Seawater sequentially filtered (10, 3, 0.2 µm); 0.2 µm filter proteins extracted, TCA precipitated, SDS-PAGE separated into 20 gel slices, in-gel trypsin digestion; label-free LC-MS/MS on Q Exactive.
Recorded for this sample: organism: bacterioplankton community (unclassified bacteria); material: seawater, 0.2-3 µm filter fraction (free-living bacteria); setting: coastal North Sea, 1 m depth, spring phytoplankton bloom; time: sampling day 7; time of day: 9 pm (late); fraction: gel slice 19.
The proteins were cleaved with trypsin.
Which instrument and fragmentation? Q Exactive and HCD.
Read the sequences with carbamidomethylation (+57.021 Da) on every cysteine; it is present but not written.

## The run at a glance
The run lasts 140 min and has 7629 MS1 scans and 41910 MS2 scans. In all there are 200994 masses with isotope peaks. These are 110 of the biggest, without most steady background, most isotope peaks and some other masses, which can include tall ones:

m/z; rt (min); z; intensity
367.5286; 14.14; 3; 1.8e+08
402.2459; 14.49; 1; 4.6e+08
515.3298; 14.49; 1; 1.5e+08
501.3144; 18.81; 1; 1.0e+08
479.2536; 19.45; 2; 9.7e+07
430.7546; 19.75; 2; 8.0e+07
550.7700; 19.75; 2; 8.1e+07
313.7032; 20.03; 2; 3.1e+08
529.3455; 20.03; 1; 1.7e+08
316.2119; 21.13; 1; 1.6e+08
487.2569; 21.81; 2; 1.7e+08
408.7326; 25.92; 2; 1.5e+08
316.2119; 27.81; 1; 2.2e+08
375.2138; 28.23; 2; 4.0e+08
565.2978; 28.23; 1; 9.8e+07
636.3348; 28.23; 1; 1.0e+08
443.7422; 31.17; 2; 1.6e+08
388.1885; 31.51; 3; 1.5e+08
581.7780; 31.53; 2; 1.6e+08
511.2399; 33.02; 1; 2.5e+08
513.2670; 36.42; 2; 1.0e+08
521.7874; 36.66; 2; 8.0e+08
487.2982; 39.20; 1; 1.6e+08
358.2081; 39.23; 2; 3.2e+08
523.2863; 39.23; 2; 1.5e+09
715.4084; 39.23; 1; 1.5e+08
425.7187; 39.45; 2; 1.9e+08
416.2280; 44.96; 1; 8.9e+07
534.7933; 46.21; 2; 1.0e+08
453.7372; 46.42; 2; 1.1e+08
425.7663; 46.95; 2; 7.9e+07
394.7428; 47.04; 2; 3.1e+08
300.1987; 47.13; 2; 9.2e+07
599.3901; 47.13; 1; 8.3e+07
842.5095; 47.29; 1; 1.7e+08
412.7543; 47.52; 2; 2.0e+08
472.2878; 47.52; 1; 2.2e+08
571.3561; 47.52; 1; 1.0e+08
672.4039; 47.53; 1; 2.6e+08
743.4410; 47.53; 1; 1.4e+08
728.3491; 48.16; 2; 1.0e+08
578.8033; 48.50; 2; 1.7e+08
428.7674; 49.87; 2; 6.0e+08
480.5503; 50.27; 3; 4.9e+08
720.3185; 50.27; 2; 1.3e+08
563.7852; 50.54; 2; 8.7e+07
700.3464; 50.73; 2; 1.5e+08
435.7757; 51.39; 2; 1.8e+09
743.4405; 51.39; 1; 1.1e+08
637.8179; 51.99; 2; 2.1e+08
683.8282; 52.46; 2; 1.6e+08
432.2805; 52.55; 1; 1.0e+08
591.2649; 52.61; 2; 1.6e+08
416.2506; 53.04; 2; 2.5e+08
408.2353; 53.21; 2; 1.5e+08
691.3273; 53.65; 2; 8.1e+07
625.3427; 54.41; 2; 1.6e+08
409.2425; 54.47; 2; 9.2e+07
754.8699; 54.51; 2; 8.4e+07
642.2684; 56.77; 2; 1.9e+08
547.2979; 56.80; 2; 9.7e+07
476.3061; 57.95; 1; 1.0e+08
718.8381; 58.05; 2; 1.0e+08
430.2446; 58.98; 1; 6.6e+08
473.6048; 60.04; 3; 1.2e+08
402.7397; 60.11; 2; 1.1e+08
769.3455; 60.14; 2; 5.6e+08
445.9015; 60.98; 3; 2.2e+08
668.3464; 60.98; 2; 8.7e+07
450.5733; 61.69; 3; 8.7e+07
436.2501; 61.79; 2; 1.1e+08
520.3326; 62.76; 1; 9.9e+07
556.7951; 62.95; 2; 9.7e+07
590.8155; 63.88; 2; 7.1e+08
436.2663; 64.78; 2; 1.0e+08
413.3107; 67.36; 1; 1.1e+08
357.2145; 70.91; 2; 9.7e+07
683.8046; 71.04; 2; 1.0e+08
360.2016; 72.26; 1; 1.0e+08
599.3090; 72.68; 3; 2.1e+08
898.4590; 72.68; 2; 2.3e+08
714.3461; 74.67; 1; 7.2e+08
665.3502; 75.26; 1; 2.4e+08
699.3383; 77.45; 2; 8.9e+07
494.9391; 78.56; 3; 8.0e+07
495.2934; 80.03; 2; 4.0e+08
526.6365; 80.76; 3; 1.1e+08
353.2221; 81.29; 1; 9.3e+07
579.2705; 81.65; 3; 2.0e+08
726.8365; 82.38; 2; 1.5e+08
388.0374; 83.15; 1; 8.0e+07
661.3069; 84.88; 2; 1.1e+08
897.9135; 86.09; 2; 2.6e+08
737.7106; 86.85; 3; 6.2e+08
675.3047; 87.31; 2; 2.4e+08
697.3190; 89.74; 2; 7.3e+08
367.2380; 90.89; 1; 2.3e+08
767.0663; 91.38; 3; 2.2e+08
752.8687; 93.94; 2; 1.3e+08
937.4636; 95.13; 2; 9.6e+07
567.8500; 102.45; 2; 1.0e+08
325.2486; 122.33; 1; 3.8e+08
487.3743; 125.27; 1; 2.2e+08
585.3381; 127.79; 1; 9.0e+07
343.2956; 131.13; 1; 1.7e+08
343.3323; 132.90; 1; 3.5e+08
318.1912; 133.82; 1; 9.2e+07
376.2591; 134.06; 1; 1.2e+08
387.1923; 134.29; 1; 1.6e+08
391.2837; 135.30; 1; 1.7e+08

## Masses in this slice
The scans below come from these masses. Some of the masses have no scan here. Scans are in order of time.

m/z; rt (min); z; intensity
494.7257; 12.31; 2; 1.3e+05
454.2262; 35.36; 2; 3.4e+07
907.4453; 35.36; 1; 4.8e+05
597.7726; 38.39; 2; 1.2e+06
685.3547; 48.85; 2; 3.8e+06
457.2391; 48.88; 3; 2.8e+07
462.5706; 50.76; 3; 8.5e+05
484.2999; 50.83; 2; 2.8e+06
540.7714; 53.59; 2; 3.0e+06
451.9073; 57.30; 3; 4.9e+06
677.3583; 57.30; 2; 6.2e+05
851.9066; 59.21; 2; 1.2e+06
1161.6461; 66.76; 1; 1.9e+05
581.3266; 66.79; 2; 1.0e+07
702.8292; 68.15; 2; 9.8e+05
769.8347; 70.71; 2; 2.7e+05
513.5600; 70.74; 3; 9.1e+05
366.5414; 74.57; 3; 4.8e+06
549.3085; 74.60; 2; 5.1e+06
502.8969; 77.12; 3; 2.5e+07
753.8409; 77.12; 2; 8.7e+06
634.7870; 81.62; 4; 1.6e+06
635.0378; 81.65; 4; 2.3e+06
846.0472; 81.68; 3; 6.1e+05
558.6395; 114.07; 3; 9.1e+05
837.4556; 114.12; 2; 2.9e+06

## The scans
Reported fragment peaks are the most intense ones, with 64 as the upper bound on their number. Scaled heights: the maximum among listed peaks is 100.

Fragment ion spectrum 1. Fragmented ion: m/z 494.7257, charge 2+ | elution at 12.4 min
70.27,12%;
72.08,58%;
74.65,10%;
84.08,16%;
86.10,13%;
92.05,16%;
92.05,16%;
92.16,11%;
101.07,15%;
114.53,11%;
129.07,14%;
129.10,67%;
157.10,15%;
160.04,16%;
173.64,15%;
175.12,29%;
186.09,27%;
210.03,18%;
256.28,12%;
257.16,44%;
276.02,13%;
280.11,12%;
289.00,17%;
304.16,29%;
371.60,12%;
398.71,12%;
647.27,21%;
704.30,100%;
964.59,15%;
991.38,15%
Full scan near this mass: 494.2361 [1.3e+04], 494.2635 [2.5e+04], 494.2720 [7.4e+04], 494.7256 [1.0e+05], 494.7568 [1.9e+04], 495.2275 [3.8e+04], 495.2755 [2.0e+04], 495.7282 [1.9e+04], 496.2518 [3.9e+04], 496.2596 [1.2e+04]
ID: GAGVGGGNDER
Reliability: confident
Assigned peaks: 175.12 = y1, 304.16 = y2, 647.27 = y6, 704.30 = y7, 129.07 = b2, 186.09 = b3, 101.07 = a2, 129.10 = int GV-CO, 157.10 = int GV, 72.08 = imm. V

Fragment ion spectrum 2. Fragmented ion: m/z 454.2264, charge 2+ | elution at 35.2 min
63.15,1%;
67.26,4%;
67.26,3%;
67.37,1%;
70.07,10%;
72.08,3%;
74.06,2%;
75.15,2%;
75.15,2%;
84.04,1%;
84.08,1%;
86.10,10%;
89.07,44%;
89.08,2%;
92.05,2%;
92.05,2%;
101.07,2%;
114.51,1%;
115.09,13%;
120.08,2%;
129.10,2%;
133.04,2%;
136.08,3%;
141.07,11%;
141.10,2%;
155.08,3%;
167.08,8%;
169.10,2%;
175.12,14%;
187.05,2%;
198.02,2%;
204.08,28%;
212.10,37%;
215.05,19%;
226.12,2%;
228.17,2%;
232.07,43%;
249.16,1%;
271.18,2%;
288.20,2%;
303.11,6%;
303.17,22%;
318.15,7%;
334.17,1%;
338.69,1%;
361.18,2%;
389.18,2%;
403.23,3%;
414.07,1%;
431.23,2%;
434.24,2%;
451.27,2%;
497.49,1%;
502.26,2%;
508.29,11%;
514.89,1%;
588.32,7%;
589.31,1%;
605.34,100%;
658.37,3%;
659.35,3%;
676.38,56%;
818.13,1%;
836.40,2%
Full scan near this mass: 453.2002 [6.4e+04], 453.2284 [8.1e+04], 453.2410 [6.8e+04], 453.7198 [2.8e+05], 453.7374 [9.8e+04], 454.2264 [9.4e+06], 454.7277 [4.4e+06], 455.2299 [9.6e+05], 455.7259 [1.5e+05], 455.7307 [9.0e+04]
ID: ACAPGYIR
Reliability: confident
Assigned peaks: 175.12 = y1, 288.20 = y2, 451.27 = y3, 508.29 = y4, 605.34 = y5, 303.17 = y5^2, 676.38 = y6, 338.69 = y6^2, 836.40 = y7, 232.07 = b2, 303.11 = b3, 271.18 = y2-NH3, 434.24 = y3-NH3, 588.32 = y5-NH3, 659.35 = y6-NH3, 204.08 = a2, 141.10 = int AP-CO, 155.08 = int PG, 169.10 = int AP, 226.12 = int APG, 318.15 = int PGY, 334.17 = int GYI, 389.18 = int APGY, 431.23 = int PGYI, 70.07 = imm. P, 86.10 = imm. L/I, 133.04 = imm. C(cam), 136.08 = imm. Y

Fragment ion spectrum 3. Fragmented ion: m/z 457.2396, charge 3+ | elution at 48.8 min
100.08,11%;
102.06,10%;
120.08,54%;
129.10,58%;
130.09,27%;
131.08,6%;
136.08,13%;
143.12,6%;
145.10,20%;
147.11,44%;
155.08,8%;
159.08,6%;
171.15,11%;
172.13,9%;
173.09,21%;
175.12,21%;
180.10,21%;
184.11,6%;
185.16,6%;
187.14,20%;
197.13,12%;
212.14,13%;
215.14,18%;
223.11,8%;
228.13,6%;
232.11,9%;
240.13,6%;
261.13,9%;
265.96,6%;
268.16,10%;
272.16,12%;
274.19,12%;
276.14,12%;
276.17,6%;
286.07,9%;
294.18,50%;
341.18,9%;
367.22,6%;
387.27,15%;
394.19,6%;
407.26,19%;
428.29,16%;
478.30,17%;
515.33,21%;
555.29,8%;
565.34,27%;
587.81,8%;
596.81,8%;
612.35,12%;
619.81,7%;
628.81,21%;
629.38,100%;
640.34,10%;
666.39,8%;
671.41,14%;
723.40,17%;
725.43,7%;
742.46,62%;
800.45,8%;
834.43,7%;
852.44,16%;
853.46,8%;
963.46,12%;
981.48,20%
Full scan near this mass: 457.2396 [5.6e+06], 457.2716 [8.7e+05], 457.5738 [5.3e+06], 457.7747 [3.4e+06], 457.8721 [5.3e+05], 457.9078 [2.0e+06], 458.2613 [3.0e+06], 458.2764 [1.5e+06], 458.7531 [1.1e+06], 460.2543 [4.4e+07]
ID: IM(ox)KEEGTSALFK
Reliability: confident
Assigned peaks: 147.11 = y1, 294.18 = y2, 407.26 = y3, 478.30 = y4, 565.34 = y5, 666.39 = y6, 723.40 = y7, 852.44 = y8, 981.48 = y9, 555.29 = y10^2, 628.81 = y11^2, 261.13 = b2, 129.10 = y1-H2O, 130.09 = y1-NH3, 276.17 = y2-H2O, 834.43 = y8-H2O, 596.81 = y11-CH4SO^2, 619.81 = y11-H2O^2, 197.13 = b2-CH4SO, 394.19 = b7-H2O^2, 272.16 = int SAL, 102.06 = imm. E, 120.08 = imm. F

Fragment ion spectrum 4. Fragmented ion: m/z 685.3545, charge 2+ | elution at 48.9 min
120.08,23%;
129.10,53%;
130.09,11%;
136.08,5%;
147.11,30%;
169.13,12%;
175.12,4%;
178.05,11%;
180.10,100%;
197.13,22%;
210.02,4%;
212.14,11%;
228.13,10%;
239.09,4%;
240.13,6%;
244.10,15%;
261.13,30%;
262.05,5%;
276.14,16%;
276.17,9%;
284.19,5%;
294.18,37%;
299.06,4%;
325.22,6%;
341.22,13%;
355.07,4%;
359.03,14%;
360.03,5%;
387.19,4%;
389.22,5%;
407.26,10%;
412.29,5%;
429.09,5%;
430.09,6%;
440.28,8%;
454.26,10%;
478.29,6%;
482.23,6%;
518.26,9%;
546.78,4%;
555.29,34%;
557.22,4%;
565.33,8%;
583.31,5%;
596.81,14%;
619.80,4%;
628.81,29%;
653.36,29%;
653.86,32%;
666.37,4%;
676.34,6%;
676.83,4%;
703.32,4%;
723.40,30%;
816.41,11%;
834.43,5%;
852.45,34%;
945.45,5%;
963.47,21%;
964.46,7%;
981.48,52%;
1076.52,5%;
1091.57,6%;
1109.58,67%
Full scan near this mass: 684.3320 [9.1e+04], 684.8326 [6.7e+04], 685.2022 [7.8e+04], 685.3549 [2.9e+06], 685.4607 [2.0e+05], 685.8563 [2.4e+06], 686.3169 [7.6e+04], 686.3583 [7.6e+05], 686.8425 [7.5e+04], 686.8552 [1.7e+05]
Same neutral mass as scan 3, in a different charge state and at about the same time. Shared peaks include scan 3's y4, y5, y6, y7, y8, y9, y10^2 and y11^2.
ID: IM(ox)KEEGTSALFK
Reliability: confident
Assigned peaks: 147.11 = y1, 294.18 = y2, 407.26 = y3, 478.29 = y4, 565.33 = y5, 666.37 = y6, 723.40 = y7, 852.45 = y8, 981.48 = y9, 1109.58 = y10, 555.29 = y10^2, 628.81 = y11^2, 261.13 = b2, 389.22 = b3, 518.26 = b4, 482.23 = b9^2, 1076.52 = b10, 129.10 = y1-H2O, 130.09 = y1-NH3, 276.17 = y2-H2O, 834.43 = y8-H2O, 963.47 = y9-H2O, 964.46 = y9-NH3, 1091.57 = y10-H2O, 546.78 = y10-NH3^2, 596.81 = y11-CH4SO^2, 619.80 = y11-H2O^2, 197.13 = b2-CH4SO, 325.22 = b3-CH4SO, 454.26 = b4-CH4SO, 583.31 = b5-CH4SO, 653.36 = precursor-CH4SO^2, 676.34 = precursor-H2O^2, 676.83 = precursor-NH3^2, 276.14 = int M(ox)K, 387.19 = int KEE, 120.08 = imm. F, 653.86 = precursor-CH4SO^2 iso1

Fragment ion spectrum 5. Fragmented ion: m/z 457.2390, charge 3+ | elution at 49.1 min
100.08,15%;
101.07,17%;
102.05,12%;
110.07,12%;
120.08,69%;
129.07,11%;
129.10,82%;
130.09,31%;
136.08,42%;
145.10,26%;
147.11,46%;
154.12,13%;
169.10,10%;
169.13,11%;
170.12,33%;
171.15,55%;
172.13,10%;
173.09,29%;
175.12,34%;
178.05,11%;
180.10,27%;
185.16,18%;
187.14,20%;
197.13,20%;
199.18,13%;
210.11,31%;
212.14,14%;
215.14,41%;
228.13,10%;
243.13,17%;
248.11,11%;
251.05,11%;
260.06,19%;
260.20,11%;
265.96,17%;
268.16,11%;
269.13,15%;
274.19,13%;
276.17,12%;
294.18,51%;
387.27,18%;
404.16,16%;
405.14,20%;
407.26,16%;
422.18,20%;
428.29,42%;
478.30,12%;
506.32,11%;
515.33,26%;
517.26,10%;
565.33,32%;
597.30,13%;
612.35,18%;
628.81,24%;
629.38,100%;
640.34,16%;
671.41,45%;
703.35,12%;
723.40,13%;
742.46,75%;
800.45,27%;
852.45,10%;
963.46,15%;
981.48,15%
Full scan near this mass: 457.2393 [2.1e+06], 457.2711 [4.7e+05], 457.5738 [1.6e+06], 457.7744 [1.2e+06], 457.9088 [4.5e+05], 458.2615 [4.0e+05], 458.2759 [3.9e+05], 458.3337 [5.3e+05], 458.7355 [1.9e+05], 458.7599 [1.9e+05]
Same neutral mass as scan 4, at another charge and at about the same time. Recurring here: that scan's y2, y3, y4, y5, y7, y8, y9 and y11^2.
ID: IM(ox)KEEGTSALFK
Reliability: confident
Assigned peaks: 147.11 = y1, 294.18 = y2, 407.26 = y3, 478.30 = y4, 565.33 = y5, 723.40 = y7, 852.45 = y8, 981.48 = y9, 628.81 = y11^2, 129.10 = y1-H2O, 130.09 = y1-NH3, 276.17 = y2-H2O, 197.13 = b2-CH4SO, 102.05 = imm. E, 120.08 = imm. F

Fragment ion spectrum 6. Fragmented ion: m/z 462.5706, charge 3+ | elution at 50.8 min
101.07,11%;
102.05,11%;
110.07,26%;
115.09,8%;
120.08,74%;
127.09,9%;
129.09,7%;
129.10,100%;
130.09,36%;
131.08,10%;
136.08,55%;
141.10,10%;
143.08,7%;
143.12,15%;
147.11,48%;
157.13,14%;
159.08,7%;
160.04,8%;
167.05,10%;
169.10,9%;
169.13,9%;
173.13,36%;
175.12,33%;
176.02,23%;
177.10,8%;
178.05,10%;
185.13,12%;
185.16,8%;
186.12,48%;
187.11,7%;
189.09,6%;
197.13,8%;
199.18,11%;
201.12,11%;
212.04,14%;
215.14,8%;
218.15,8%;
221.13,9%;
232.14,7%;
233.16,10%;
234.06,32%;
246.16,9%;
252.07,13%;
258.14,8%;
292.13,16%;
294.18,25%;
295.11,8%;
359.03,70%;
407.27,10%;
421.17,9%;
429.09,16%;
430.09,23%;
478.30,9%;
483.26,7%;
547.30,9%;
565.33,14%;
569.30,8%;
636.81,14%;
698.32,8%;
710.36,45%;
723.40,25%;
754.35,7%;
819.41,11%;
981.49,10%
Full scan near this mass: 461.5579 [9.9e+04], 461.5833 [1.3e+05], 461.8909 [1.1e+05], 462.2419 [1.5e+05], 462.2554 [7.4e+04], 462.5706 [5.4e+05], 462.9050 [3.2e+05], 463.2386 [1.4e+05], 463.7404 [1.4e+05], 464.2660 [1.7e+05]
Against scan 3, this peptide measures about 15.99 Da heavier. Recurring here: that scan's y1, y2, y3, y4, y5, y7 and y9. Moved by the same mass, divided by the ion's charge: that scan's y11^2 to 636.81.
ID: IM(diox)KEEGTSALFK
Reliability: probable
Assigned peaks: 147.11 = y1, 294.18 = y2, 407.27 = y3, 478.30 = y4, 565.33 = y5, 723.40 = y7, 981.49 = y9, 636.81 = y11^2, 129.10 = y1-H2O, 130.09 = y1-NH3, 421.17 = int M(diox)KE, 102.05 = imm. E, 120.08 = imm. F

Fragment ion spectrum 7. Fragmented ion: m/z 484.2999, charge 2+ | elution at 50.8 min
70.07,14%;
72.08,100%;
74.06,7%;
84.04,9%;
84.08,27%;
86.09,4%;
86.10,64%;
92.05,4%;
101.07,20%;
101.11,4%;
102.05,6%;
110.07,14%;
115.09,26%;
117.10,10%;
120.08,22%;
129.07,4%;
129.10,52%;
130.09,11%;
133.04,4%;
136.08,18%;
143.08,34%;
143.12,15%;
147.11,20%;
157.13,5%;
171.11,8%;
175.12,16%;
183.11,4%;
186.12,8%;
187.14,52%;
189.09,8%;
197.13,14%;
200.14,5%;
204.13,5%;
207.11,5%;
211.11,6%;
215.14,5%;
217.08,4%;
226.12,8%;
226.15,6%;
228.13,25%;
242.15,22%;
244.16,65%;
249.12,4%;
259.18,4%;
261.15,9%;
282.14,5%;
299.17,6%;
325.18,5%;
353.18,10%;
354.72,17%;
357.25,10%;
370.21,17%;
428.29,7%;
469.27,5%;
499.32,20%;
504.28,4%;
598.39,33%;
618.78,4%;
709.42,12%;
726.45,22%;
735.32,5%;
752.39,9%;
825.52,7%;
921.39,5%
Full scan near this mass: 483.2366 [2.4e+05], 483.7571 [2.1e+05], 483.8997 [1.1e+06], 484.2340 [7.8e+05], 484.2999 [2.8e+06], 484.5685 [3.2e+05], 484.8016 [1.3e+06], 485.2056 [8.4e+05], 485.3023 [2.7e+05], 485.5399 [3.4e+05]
ID: AAVQVAALPK
Reliability: confident
Assigned peaks: 147.11 = y1, 244.16 = y2, 357.25 = y3, 428.29 = y4, 499.32 = y5, 598.39 = y6, 726.45 = y7, 825.52 = y8, 143.08 = b2, 242.15 = b3, 370.21 = b4, 469.27 = b5, 129.10 = y1-H2O, 130.09 = y1-NH3, 226.15 = y2-H2O, 709.42 = y7-NH3, 353.18 = b4-NH3, 115.09 = a2, 143.12 = int AV-CO, 171.11 = int AV, 200.14 = int VQ-CO, 228.13 = int VQ, 299.17 = int AVQ, 70.07 = imm. P, 72.08 = imm. V, 84.04 = imm. Q-NH3, 84.08 = imm. K-NH3, 86.10 = imm. L/I, 101.07 = imm. Q, 101.11 = imm. K

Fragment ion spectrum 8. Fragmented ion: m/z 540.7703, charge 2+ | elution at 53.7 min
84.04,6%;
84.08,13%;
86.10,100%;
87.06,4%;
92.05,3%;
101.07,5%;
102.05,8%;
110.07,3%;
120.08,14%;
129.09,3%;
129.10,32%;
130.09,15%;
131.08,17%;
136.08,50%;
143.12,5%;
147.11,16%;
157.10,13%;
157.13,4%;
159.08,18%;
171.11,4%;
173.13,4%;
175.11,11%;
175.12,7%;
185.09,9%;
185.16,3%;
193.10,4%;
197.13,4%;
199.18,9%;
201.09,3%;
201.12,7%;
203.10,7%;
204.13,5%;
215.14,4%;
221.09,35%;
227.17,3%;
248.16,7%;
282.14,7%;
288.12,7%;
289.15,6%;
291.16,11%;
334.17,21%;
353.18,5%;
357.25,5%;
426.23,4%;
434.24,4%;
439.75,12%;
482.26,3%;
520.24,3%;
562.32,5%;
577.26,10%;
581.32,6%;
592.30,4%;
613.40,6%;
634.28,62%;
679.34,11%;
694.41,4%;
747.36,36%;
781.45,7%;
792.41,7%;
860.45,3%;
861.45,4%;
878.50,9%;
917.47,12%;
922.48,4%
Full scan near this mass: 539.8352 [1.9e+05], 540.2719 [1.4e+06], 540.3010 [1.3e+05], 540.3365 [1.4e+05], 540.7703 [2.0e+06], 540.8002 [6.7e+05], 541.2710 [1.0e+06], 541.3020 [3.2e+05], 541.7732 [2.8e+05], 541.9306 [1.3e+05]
ID: YGLLGGNDSGK
Reliability: confident
Assigned peaks: 147.11 = y1, 204.13 = y2, 291.16 = y3, 520.24 = y5, 577.26 = y6, 634.28 = y7, 747.36 = y8, 860.45 = y9, 917.47 = y10, 221.09 = b2, 334.17 = b3, 129.10 = y1-H2O, 130.09 = y1-NH3, 193.10 = a2, 143.12 = int GL-CO, 171.11 = int GL, 199.18 = int LL-CO, 227.17 = int LL, 84.08 = imm. K-NH3, 86.10 = imm. L/I, 87.06 = imm. N, 136.08 = imm. Y

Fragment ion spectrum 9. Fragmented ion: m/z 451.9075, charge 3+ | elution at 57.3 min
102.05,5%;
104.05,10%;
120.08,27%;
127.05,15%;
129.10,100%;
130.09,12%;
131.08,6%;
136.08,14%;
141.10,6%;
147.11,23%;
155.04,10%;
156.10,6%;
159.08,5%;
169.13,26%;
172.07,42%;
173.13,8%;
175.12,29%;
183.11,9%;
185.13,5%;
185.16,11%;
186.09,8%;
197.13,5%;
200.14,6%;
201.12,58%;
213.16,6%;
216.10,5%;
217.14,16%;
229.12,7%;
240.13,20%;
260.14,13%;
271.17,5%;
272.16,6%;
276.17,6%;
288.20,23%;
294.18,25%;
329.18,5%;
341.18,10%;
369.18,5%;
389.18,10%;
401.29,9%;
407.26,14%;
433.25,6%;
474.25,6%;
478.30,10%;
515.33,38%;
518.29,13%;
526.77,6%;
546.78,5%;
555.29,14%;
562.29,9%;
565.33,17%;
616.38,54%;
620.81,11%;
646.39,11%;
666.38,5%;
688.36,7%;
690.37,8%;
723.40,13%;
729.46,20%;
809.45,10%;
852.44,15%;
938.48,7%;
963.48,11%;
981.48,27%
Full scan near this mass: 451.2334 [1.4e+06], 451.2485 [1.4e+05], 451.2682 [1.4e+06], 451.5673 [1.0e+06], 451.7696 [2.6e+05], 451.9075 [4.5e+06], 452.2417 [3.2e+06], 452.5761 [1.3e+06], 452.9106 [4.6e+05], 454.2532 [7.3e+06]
Against scan 4, this peptide measures about 15.99 Da lighter. Shared peaks include scan 4's y3, y4, y5, y6, y7, y8, y9 and y10^2. Shifted by that mass, divided by the ion's charge: that scan's y11^2 to 620.81.
ID: IMKEEGTSALFK
Reliability: confident
Assigned peaks: 147.11 = y1, 294.18 = y2, 407.26 = y3, 478.30 = y4, 565.33 = y5, 666.38 = y6, 723.40 = y7, 852.44 = y8, 981.48 = y9, 555.29 = y10^2, 620.81 = y11^2, 129.10 = y1-H2O, 130.09 = y1-NH3, 276.17 = y2-H2O, 963.48 = y9-H2O, 546.78 = y10-NH3^2, 217.14 = a2, 272.16 = int SAL, 389.18 = int MKE, 102.05 = imm. E, 104.05 = imm. M, 120.08 = imm. F

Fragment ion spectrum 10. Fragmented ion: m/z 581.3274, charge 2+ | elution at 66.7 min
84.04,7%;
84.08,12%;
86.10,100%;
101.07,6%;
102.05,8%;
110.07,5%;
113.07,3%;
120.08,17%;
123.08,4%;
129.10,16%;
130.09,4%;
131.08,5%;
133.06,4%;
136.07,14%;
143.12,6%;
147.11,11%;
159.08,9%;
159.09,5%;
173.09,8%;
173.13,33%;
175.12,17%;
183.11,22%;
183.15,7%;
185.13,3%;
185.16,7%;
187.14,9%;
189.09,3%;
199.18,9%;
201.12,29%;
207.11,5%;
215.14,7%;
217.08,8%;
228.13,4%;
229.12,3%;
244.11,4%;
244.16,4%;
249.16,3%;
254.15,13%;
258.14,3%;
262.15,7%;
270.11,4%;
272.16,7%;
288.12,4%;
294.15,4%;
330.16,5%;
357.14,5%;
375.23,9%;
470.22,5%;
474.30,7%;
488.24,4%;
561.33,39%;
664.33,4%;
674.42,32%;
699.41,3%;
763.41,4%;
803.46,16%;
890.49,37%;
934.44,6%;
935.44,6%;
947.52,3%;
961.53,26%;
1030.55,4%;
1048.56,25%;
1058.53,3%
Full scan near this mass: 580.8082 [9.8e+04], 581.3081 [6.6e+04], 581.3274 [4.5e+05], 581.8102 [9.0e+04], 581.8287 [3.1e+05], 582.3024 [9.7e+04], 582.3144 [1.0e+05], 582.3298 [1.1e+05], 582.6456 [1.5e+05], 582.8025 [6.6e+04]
ID: LSASEISVISR
Reliability: confident
Assigned peaks: 175.12 = y1, 262.15 = y2, 375.23 = y3, 474.30 = y4, 561.33 = y5, 674.42 = y6, 803.46 = y7, 890.49 = y8, 961.53 = y9, 1048.56 = y10, 201.12 = b2, 272.16 = b3, 488.24 = b5, 1030.55 = y10-H2O, 183.11 = b2-H2O, 254.15 = b3-H2O, 470.22 = b5-H2O, 173.13 = a2, 244.16 = a3, 131.08 = int SA-CO, 159.08 = int SA, 189.09 = int SE-CO, 217.08 = int SE, 270.11 = int ASE-H2O, 288.12 = int ASE, 330.16 = int SEI, 84.04 = imm. E-H2O, 86.10 = imm. L/I, 102.05 = imm. E

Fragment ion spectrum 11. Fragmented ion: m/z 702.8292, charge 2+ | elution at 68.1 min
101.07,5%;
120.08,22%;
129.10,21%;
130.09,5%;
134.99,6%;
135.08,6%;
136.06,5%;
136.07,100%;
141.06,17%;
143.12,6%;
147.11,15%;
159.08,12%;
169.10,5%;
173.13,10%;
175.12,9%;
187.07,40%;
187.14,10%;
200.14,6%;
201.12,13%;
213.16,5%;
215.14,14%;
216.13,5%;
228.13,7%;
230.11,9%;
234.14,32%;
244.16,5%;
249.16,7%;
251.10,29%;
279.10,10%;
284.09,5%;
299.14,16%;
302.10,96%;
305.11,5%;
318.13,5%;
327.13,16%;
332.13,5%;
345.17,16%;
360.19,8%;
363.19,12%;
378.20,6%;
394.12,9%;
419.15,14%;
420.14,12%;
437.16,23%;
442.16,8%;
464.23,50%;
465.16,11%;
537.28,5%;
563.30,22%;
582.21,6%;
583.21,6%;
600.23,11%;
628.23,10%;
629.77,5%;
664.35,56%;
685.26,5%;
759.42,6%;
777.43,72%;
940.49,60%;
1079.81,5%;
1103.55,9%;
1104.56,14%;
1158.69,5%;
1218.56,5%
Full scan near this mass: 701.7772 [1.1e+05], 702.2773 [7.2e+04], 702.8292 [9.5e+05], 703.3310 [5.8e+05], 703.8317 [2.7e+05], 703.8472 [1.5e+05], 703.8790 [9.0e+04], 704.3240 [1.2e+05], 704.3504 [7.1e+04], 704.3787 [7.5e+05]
ID: ADDYYLTVTESK
Reliability: confident
Assigned peaks: 147.11 = y1, 234.14 = y2, 363.19 = y3, 464.23 = y4, 563.30 = y5, 664.35 = y6, 777.43 = y7, 940.49 = y8, 1103.55 = y9, 187.07 = b2, 302.10 = b3, 465.16 = b4, 628.23 = b5, 129.10 = y1-H2O, 130.09 = y1-NH3, 216.13 = y2-H2O, 345.17 = y3-H2O, 759.42 = y7-H2O, 284.09 = b3-H2O, 159.08 = a2, 437.16 = a4, 600.23 = a5, 173.13 = int TV-CO, 187.14 = int LT-CO, 201.12 = int TV, 215.14 = int LT, 251.10 = int DY-CO, 279.10 = int DY, 299.14 = int YY-CO, 318.13 = int TES, 327.13 = int YY, 360.19 = int YLT-H2O, 378.20 = int YLT, 394.12 = int DDY, 442.16 = int DYY, 136.07 = imm. Y

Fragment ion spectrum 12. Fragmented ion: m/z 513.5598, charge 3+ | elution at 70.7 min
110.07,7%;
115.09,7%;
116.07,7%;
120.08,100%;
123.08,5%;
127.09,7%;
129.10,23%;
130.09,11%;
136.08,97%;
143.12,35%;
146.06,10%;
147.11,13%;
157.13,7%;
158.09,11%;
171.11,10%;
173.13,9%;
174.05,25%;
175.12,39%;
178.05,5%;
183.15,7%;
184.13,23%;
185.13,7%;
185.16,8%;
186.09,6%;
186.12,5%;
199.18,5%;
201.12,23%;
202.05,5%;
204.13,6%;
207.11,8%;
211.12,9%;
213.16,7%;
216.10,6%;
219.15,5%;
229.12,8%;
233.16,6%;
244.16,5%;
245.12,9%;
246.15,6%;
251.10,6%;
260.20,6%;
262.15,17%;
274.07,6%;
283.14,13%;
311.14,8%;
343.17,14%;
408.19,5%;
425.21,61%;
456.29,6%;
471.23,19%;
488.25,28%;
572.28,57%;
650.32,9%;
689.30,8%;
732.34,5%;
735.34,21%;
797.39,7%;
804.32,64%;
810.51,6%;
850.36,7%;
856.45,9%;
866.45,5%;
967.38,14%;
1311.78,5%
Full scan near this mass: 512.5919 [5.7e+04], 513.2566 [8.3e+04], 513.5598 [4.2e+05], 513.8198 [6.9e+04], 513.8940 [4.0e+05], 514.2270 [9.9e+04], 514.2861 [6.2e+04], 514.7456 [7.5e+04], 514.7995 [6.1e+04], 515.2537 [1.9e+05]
ID: ARDQW(diox)DYFYSR
Reliability: probable
Assigned peaks: 175.12 = y1, 262.15 = y2, 425.21 = y3, 572.28 = y4, 735.34 = y5, 850.36 = y6, 343.17 = b3, 471.23 = b4, 689.30 = b5, 804.32 = b6, 967.38 = b7, 158.09 = y1-NH3, 245.12 = y2-NH3, 408.19 = y3-NH3, 211.12 = b2-NH3, 251.10 = int YS, 120.08 = imm. F, 136.08 = imm. Y

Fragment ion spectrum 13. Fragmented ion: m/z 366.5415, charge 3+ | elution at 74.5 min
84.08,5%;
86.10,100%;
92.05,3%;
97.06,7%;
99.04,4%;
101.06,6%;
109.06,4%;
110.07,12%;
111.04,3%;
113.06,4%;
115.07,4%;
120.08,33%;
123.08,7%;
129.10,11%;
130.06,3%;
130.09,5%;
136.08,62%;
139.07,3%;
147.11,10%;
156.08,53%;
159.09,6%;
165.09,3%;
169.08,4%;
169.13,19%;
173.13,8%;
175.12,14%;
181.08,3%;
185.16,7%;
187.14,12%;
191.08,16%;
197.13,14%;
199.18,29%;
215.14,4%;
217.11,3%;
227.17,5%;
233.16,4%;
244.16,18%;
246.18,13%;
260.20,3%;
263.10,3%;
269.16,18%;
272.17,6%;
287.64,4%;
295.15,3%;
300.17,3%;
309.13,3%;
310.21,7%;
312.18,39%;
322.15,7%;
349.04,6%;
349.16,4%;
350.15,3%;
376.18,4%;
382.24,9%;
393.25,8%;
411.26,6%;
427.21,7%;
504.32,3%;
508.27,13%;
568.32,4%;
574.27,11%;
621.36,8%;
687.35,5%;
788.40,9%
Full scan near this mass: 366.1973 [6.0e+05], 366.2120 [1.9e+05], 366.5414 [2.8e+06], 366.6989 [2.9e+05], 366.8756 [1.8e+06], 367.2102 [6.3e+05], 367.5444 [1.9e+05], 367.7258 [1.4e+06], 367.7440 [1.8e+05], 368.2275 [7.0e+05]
ID: PVITIFDHR
Reliability: confident
Assigned peaks: 175.12 = y1, 312.18 = y2, 427.21 = y3, 574.27 = y4, 287.64 = y4^2, 687.35 = y5, 788.40 = y6, 197.13 = b2, 310.21 = b3, 411.26 = b4, 295.15 = y2-NH3, 393.25 = b4-H2O, 169.13 = a2, 187.14 = int IT-CO, 215.14 = int IT, 263.10 = int FD, 376.18 = int IFD, 86.10 = imm. L/I, 110.07 = imm. H, 120.08 = imm. F

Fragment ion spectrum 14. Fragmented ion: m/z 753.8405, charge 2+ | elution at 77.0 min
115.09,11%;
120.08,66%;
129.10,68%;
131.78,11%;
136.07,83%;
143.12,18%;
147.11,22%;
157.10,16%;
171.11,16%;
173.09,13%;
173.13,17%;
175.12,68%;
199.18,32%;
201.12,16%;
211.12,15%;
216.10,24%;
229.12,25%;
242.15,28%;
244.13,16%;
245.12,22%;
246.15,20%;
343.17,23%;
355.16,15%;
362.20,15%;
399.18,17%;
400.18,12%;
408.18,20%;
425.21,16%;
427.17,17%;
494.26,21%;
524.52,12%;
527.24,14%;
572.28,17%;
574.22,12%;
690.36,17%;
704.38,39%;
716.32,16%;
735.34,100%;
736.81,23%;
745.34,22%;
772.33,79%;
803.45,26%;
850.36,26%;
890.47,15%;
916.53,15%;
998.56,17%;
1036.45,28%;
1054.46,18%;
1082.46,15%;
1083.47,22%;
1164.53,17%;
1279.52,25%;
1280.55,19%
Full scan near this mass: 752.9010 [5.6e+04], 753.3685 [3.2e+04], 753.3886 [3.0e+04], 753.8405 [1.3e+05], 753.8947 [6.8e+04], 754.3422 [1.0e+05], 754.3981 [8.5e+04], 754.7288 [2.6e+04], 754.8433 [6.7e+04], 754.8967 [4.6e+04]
Against scan 12, the neutral mass is about 31.99 Da lighter. The peaks in common include scan 12's b3, y1, y3, y4, y5 and y6. Moved by the same mass: scan 12's b6 to 772.33.
ID: ARDQWDYFYSR
Reliability: confident
Assigned peaks: 175.12 = y1, 425.21 = y3, 572.28 = y4, 735.34 = y5, 850.36 = y6, 1036.45 = y7, 1279.52 = y9, 343.17 = b3, 772.33 = b6, 1082.46 = b8, 245.12 = y2-NH3, 408.18 = y3-NH3, 211.12 = b2-NH3, 1054.46 = a8, 120.08 = imm. F, 136.07 = imm. Y

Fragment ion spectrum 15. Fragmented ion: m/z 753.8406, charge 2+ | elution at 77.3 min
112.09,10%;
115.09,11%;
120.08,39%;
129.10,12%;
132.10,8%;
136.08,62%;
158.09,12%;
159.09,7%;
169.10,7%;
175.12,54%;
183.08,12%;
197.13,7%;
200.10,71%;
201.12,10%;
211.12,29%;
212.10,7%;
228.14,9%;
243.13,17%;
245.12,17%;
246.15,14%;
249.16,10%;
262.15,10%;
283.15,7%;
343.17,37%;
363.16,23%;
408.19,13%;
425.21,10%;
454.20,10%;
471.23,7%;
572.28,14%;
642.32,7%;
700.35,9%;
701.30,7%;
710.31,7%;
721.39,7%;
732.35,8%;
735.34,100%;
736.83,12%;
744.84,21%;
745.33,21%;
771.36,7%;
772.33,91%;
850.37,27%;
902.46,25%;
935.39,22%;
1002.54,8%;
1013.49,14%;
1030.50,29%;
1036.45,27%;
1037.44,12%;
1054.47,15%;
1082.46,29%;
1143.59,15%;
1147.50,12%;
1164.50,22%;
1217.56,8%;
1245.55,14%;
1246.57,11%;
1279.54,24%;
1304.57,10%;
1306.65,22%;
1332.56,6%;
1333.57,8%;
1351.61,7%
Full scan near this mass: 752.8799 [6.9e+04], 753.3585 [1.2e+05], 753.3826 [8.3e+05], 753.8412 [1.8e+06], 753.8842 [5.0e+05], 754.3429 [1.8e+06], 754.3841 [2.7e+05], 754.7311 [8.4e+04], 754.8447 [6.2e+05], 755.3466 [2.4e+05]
Same precursor as scan 14 and at about the same time. Shared peaks include scan 14's b8, y1, y3, y4, y5, y6, y7 and y9.
ID: ARDQWDYFYSR
Reliability: confident
Assigned peaks: 175.12 = y1, 262.15 = y2, 425.21 = y3, 572.28 = y4, 735.34 = y5, 850.37 = y6, 1036.45 = y7, 1164.50 = y8, 1279.54 = y9, 228.14 = b2, 343.17 = b3, 471.23 = b4, 772.33 = b6, 935.39 = b7, 1082.46 = b8, 1332.56 = b10, 158.09 = y1-NH3, 245.12 = y2-NH3, 408.19 = y3-NH3, 211.12 = b2-NH3, 454.20 = b4-NH3, 1054.47 = a8, 1304.57 = a10, 744.84 = precursor-H2O^2, 745.33 = precursor-NH3^2, 112.09 = imm. R-NH3, 120.08 = imm. F, 136.08 = imm. Y, 159.09 = imm. W, 1333.57 = b10 iso1

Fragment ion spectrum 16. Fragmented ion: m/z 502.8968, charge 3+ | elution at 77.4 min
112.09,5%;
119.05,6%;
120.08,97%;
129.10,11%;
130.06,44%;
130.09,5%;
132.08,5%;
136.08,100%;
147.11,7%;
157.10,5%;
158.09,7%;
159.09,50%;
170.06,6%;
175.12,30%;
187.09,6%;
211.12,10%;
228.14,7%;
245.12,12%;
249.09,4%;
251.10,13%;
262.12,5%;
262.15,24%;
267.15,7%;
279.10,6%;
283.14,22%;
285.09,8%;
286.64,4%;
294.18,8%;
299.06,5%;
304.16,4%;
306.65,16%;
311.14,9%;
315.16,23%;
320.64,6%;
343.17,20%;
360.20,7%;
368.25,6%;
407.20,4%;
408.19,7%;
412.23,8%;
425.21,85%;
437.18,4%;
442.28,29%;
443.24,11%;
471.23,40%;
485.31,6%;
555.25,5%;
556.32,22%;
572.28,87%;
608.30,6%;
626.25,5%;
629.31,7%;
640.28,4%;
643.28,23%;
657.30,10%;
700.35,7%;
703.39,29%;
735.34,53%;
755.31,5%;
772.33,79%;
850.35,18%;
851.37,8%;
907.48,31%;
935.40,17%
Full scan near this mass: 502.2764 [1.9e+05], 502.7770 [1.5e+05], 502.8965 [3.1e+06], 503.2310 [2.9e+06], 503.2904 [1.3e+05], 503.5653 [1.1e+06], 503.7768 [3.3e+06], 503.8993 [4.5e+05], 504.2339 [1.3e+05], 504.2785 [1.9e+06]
Same neutral mass as scan 15, in a different charge state and at about the same time. The peaks in common include that scan's b4, b6, b7, y1, y2, y3, y4 and y5.
ID: ARDQWDYFYSR
Reliability: confident
Assigned peaks: 175.12 = y1, 262.15 = y2, 425.21 = y3, 572.28 = y4, 286.64 = y4^2, 735.34 = y5, 228.14 = b2, 343.17 = b3, 471.23 = b4, 657.30 = b5, 772.33 = b6, 935.40 = b7, 158.09 = y1-NH3, 245.12 = y2-NH3, 407.20 = y3-H2O, 408.19 = y3-NH3, 555.25 = y4-NH3, 211.12 = b2-NH3, 320.64 = b5-NH3^2, 755.31 = b6-NH3, 443.24 = a4, 629.31 = a5, 251.10 = int YS, 279.10 = int DY, 283.14 = int YF-CO, 311.14 = int YF, 112.09 = imm. R-NH3, 120.08 = imm. F, 136.08 = imm. Y, 159.09 = imm. W

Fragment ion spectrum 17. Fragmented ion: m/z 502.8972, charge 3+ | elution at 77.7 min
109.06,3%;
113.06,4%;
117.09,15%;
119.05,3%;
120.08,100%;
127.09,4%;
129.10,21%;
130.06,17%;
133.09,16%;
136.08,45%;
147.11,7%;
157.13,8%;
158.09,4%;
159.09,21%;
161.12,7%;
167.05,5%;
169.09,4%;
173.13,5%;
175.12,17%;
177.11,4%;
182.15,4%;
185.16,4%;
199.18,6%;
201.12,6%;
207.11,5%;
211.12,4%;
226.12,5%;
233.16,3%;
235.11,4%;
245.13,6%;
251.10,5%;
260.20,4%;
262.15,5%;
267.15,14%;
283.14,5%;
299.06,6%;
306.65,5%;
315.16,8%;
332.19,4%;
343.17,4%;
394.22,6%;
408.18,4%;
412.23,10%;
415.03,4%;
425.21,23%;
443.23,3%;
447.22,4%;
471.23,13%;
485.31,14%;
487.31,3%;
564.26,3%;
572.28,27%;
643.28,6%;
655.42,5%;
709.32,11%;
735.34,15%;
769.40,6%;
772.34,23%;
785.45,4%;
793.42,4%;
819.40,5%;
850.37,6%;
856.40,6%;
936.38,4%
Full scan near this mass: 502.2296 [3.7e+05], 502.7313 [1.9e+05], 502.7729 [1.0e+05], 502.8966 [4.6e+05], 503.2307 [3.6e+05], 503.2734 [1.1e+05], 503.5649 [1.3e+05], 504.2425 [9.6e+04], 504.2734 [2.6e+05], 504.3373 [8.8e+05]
The same precursor as scan 16 and at about the same time. Recurring here: that scan's b3, b4, b6, y1, y2, y3, y4 and y5.
ID: ARDQWDYFYSR
Reliability: confident
Assigned peaks: 175.12 = y1, 262.15 = y2, 425.21 = y3, 572.28 = y4, 735.34 = y5, 850.37 = y6, 343.17 = b3, 471.23 = b4, 772.34 = b6, 158.09 = y1-NH3, 245.13 = y2-NH3, 408.18 = y3-NH3, 709.32 = y10-H2O^2, 211.12 = b2-NH3, 443.23 = a4, 251.10 = int YS, 120.08 = imm. F, 136.08 = imm. Y, 159.09 = imm. W

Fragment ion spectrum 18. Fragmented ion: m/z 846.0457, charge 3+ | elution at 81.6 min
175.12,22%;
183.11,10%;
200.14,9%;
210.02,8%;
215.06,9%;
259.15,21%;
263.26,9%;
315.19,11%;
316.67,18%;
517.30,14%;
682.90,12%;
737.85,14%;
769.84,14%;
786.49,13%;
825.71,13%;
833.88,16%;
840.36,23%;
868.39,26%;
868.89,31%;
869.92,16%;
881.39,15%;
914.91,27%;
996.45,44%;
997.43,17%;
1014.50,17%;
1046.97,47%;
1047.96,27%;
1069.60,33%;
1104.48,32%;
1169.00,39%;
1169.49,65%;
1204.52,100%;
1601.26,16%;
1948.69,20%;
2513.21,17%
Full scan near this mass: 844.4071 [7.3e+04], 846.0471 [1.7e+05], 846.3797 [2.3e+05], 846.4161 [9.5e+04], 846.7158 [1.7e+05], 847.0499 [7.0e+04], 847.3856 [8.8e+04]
ID: KAEDTYYQANNWAAYDDWRR
Reliability: probable
Assigned peaks: 175.12 = y1, 517.30 = y3, 259.15 = y3^2, 316.67 = y4^2, 914.91 = y14^2, 996.45 = y15^2, 1046.97 = y16^2, 1104.48 = y17^2, 1169.00 = y18^2, 1204.52 = y19^2, 200.14 = b2, 183.11 = b2-NH3, 769.84 = b13-NH3^2, 840.36 = precursor-NH3^3, 1169.49 = y18^2 iso1

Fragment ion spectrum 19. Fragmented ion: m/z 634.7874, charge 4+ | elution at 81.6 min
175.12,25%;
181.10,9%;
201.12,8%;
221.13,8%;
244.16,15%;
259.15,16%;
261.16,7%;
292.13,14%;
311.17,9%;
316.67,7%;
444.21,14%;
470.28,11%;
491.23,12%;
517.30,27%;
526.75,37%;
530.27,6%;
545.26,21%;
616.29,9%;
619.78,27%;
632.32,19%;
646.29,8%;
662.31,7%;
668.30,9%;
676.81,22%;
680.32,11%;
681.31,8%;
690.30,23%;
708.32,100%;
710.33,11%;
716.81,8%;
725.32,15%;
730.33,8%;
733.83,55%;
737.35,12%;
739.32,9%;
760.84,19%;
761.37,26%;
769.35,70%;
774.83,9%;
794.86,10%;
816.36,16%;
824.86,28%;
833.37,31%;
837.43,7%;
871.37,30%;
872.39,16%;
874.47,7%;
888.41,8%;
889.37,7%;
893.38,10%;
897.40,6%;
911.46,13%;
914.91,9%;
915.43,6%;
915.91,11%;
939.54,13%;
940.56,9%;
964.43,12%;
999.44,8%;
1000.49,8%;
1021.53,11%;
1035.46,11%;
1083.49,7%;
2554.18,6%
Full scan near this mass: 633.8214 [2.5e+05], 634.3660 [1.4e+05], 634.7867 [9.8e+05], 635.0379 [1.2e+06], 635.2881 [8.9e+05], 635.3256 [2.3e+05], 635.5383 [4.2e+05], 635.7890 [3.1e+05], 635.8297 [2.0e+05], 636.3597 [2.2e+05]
The same neutral mass as scan 18, in a different charge state and at about the same time. The peaks in common include that scan's y1, y3, y3^2, y4^2 and y14^2.
ID: KAEDTYYQANNWAAYDDWRR
Reliability: confident
Assigned peaks: 175.12 = y1, 517.30 = y3, 259.15 = y3^2, 632.32 = y4, 316.67 = y4^2, 491.23 = y7^2, 526.75 = y8^2, 619.78 = y9^2, 676.81 = y10^2, 733.83 = y11^2, 769.35 = y12^2, 833.37 = y13^2, 914.91 = y14^2, 444.21 = b4, 545.26 = b5, 708.32 = b6, 871.37 = b7, 999.44 = b8, 730.33 = y5-NH3, 893.38 = y6-NH3, 964.43 = y7-NH3, 1035.46 = y8-NH3, 668.30 = y10-NH3^2, 725.32 = y11-NH3^2, 760.84 = y12-NH3^2, 824.86 = y13-NH3^2, 311.17 = b3-H2O, 690.30 = b6-H2O, 680.32 = a6, 292.13 = int YQ

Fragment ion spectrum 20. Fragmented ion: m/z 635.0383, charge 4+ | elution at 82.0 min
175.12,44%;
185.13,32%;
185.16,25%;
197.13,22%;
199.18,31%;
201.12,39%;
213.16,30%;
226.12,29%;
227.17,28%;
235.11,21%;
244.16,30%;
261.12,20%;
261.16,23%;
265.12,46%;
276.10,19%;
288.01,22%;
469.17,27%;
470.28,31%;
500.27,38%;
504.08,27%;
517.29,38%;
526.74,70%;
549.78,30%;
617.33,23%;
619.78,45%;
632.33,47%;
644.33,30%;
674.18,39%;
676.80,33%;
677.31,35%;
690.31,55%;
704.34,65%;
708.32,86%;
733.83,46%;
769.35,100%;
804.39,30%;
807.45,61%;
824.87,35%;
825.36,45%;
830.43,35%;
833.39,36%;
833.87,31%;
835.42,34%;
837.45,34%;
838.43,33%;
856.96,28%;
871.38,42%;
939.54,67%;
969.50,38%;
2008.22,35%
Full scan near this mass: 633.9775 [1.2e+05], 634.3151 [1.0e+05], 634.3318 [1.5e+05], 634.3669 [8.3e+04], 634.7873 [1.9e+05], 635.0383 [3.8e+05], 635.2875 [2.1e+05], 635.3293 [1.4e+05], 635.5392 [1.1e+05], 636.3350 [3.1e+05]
ID: KAEDTYYQANNWAAYDDWRR with an M+1 precursor
Reliability: confident
Assigned peaks: 175.12 = y1, 517.29 = y3, 632.33 = y4, 526.74 = y8^2, 619.78 = y9^2, 676.80 = y10^2, 733.83 = y11^2, 769.35 = y12^2, 833.39 = y13^2, 708.32 = b6, 871.38 = b7, 500.27 = y3-NH3, 824.87 = y13-NH3^2, 690.31 = b6-H2O, 677.31 = y10^2 iso1, 825.36 = y13-NH3^2 iso1

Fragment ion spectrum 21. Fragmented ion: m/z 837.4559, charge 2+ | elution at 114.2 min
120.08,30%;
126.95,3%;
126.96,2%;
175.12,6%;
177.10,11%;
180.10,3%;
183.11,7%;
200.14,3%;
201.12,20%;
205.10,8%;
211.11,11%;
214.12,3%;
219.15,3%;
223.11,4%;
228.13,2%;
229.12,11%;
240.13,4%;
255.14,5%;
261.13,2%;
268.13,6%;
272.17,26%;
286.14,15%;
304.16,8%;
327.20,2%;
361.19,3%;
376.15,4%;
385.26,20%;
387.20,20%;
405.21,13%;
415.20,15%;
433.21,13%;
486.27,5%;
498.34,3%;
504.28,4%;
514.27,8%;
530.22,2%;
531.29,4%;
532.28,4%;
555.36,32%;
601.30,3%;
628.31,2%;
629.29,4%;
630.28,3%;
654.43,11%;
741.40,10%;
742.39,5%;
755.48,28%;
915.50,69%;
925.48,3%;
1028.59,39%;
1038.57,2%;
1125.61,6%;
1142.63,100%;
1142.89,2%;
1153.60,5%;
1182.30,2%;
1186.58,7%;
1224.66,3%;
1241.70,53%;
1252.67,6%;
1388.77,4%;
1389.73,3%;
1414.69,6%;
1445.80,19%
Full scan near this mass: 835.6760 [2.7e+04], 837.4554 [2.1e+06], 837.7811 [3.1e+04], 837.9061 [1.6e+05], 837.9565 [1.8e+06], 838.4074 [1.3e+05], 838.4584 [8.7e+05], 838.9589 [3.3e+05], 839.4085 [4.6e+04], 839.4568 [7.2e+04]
ID: EVGFVNLCTVGLLPR
Reliability: possible
Competing matches: EVGFVNLCTVGLIPR, possible
Leucine and isoleucine cannot be told apart here.
Assigned peaks under the best match: 175.12 = y1, 272.17 = y2, 385.26 = y3, 498.34 = y4, 555.36 = y5, 654.43 = y6, 755.48 = y7, 915.50 = y8, 1028.59 = y9, 1142.63 = y10, 1241.70 = y11, 1388.77 = y12, 1445.80 = y13, 229.12 = b2, 286.14 = b3, 433.21 = b4, 532.28 = b5, 255.14 = y2-NH3, 1125.61 = y10-NH3, 1224.66 = y11-NH3, 211.11 = b2-H2O, 268.13 = b3-H2O, 415.20 = b4-H2O, 514.27 = b5-H2O, 628.31 = b6-H2O, 629.29 = b6-NH3, 741.40 = b7-H2O, 201.12 = a2, 405.21 = a4, 504.28 = a5, 177.10 = int GF-CO, 200.14 = int NL-CO, 205.10 = int GF, 214.12 = int VN, 228.13 = int NL, 304.16 = int VGF, 327.20 = int VNL, 361.19 = int FVN, 120.08 = imm. F

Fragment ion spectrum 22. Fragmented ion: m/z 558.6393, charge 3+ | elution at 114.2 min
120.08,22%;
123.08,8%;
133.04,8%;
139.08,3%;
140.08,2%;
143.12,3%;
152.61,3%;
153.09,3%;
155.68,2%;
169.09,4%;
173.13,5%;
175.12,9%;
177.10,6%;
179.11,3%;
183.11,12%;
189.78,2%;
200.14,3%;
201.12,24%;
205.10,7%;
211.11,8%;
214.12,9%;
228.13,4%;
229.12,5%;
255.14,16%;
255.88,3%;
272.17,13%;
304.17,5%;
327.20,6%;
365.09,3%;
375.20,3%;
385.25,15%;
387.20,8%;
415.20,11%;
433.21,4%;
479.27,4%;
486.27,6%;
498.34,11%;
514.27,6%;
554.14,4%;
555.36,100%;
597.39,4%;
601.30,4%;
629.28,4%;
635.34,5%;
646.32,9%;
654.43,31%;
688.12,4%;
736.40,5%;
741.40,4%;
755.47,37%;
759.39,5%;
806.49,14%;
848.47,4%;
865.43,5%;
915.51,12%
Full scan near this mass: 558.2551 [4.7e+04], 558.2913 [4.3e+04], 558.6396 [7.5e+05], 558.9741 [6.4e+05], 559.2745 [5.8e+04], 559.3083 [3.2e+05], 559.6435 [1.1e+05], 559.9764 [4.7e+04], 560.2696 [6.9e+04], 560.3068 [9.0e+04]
ID: EVGFVNLCTVGLLPR
Reliability: possible
Competing matches: EVGFVNLCTVGLIPR, possible
Leucine and isoleucine cannot be told apart here.
Assigned peaks under the best match: 175.12 = y1, 272.17 = y2, 385.25 = y3, 498.34 = y4, 555.36 = y5, 654.43 = y6, 755.47 = y7, 915.51 = y8, 229.12 = b2, 433.21 = b4, 646.32 = b6, 759.39 = b7, 255.14 = y2-NH3, 211.11 = b2-H2O, 415.20 = b4-H2O, 514.27 = b5-H2O, 741.40 = b7-H2O, 201.12 = a2, 177.10 = int GF-CO, 200.14 = int NL-CO, 205.10 = int GF, 214.12 = int VN, 228.13 = int NL, 304.17 = int VGF, 327.20 = int VNL, 120.08 = imm. F, 133.04 = imm. C(cam)

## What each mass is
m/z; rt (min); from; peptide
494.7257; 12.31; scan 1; GAGVGGGNDER
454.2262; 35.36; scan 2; ACAPGYIR
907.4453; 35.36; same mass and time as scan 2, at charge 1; ACAPGYIR
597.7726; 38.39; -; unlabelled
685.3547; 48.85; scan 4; IM(ox)KEEGTSALFK
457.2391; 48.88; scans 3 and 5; IM(ox)KEEGTSALFK
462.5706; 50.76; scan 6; IM(diox)KEEGTSALFK
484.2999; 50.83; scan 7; AAVQVAALPK
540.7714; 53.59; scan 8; YGLLGGNDSGK
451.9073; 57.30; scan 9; IMKEEGTSALFK
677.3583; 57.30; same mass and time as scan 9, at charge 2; IMKEEGTSALFK
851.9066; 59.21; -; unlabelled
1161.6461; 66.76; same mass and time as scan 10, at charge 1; LSASEISVISR
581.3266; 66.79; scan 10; LSASEISVISR
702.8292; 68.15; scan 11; ADDYYLTVTESK
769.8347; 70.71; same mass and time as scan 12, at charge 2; ARDQW(diox)DYFYSR
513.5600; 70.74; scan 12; ARDQW(diox)DYFYSR
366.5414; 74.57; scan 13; PVITIFDHR
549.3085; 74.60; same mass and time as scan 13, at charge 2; PVITIFDHR
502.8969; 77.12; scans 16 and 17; ARDQWDYFYSR
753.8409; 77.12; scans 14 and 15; ARDQWDYFYSR
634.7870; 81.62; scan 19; KAEDTYYQANNWAAYDDWRR
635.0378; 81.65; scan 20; KAEDTYYQANNWAAYDDWRR with an M+1 precursor
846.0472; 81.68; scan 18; KAEDTYYQANNWAAYDDWRR
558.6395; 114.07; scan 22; EVGFVNLCTVGLLPR (I or L uncertain)
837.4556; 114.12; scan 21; EVGFVNLCTVGLLPR (I or L uncertain)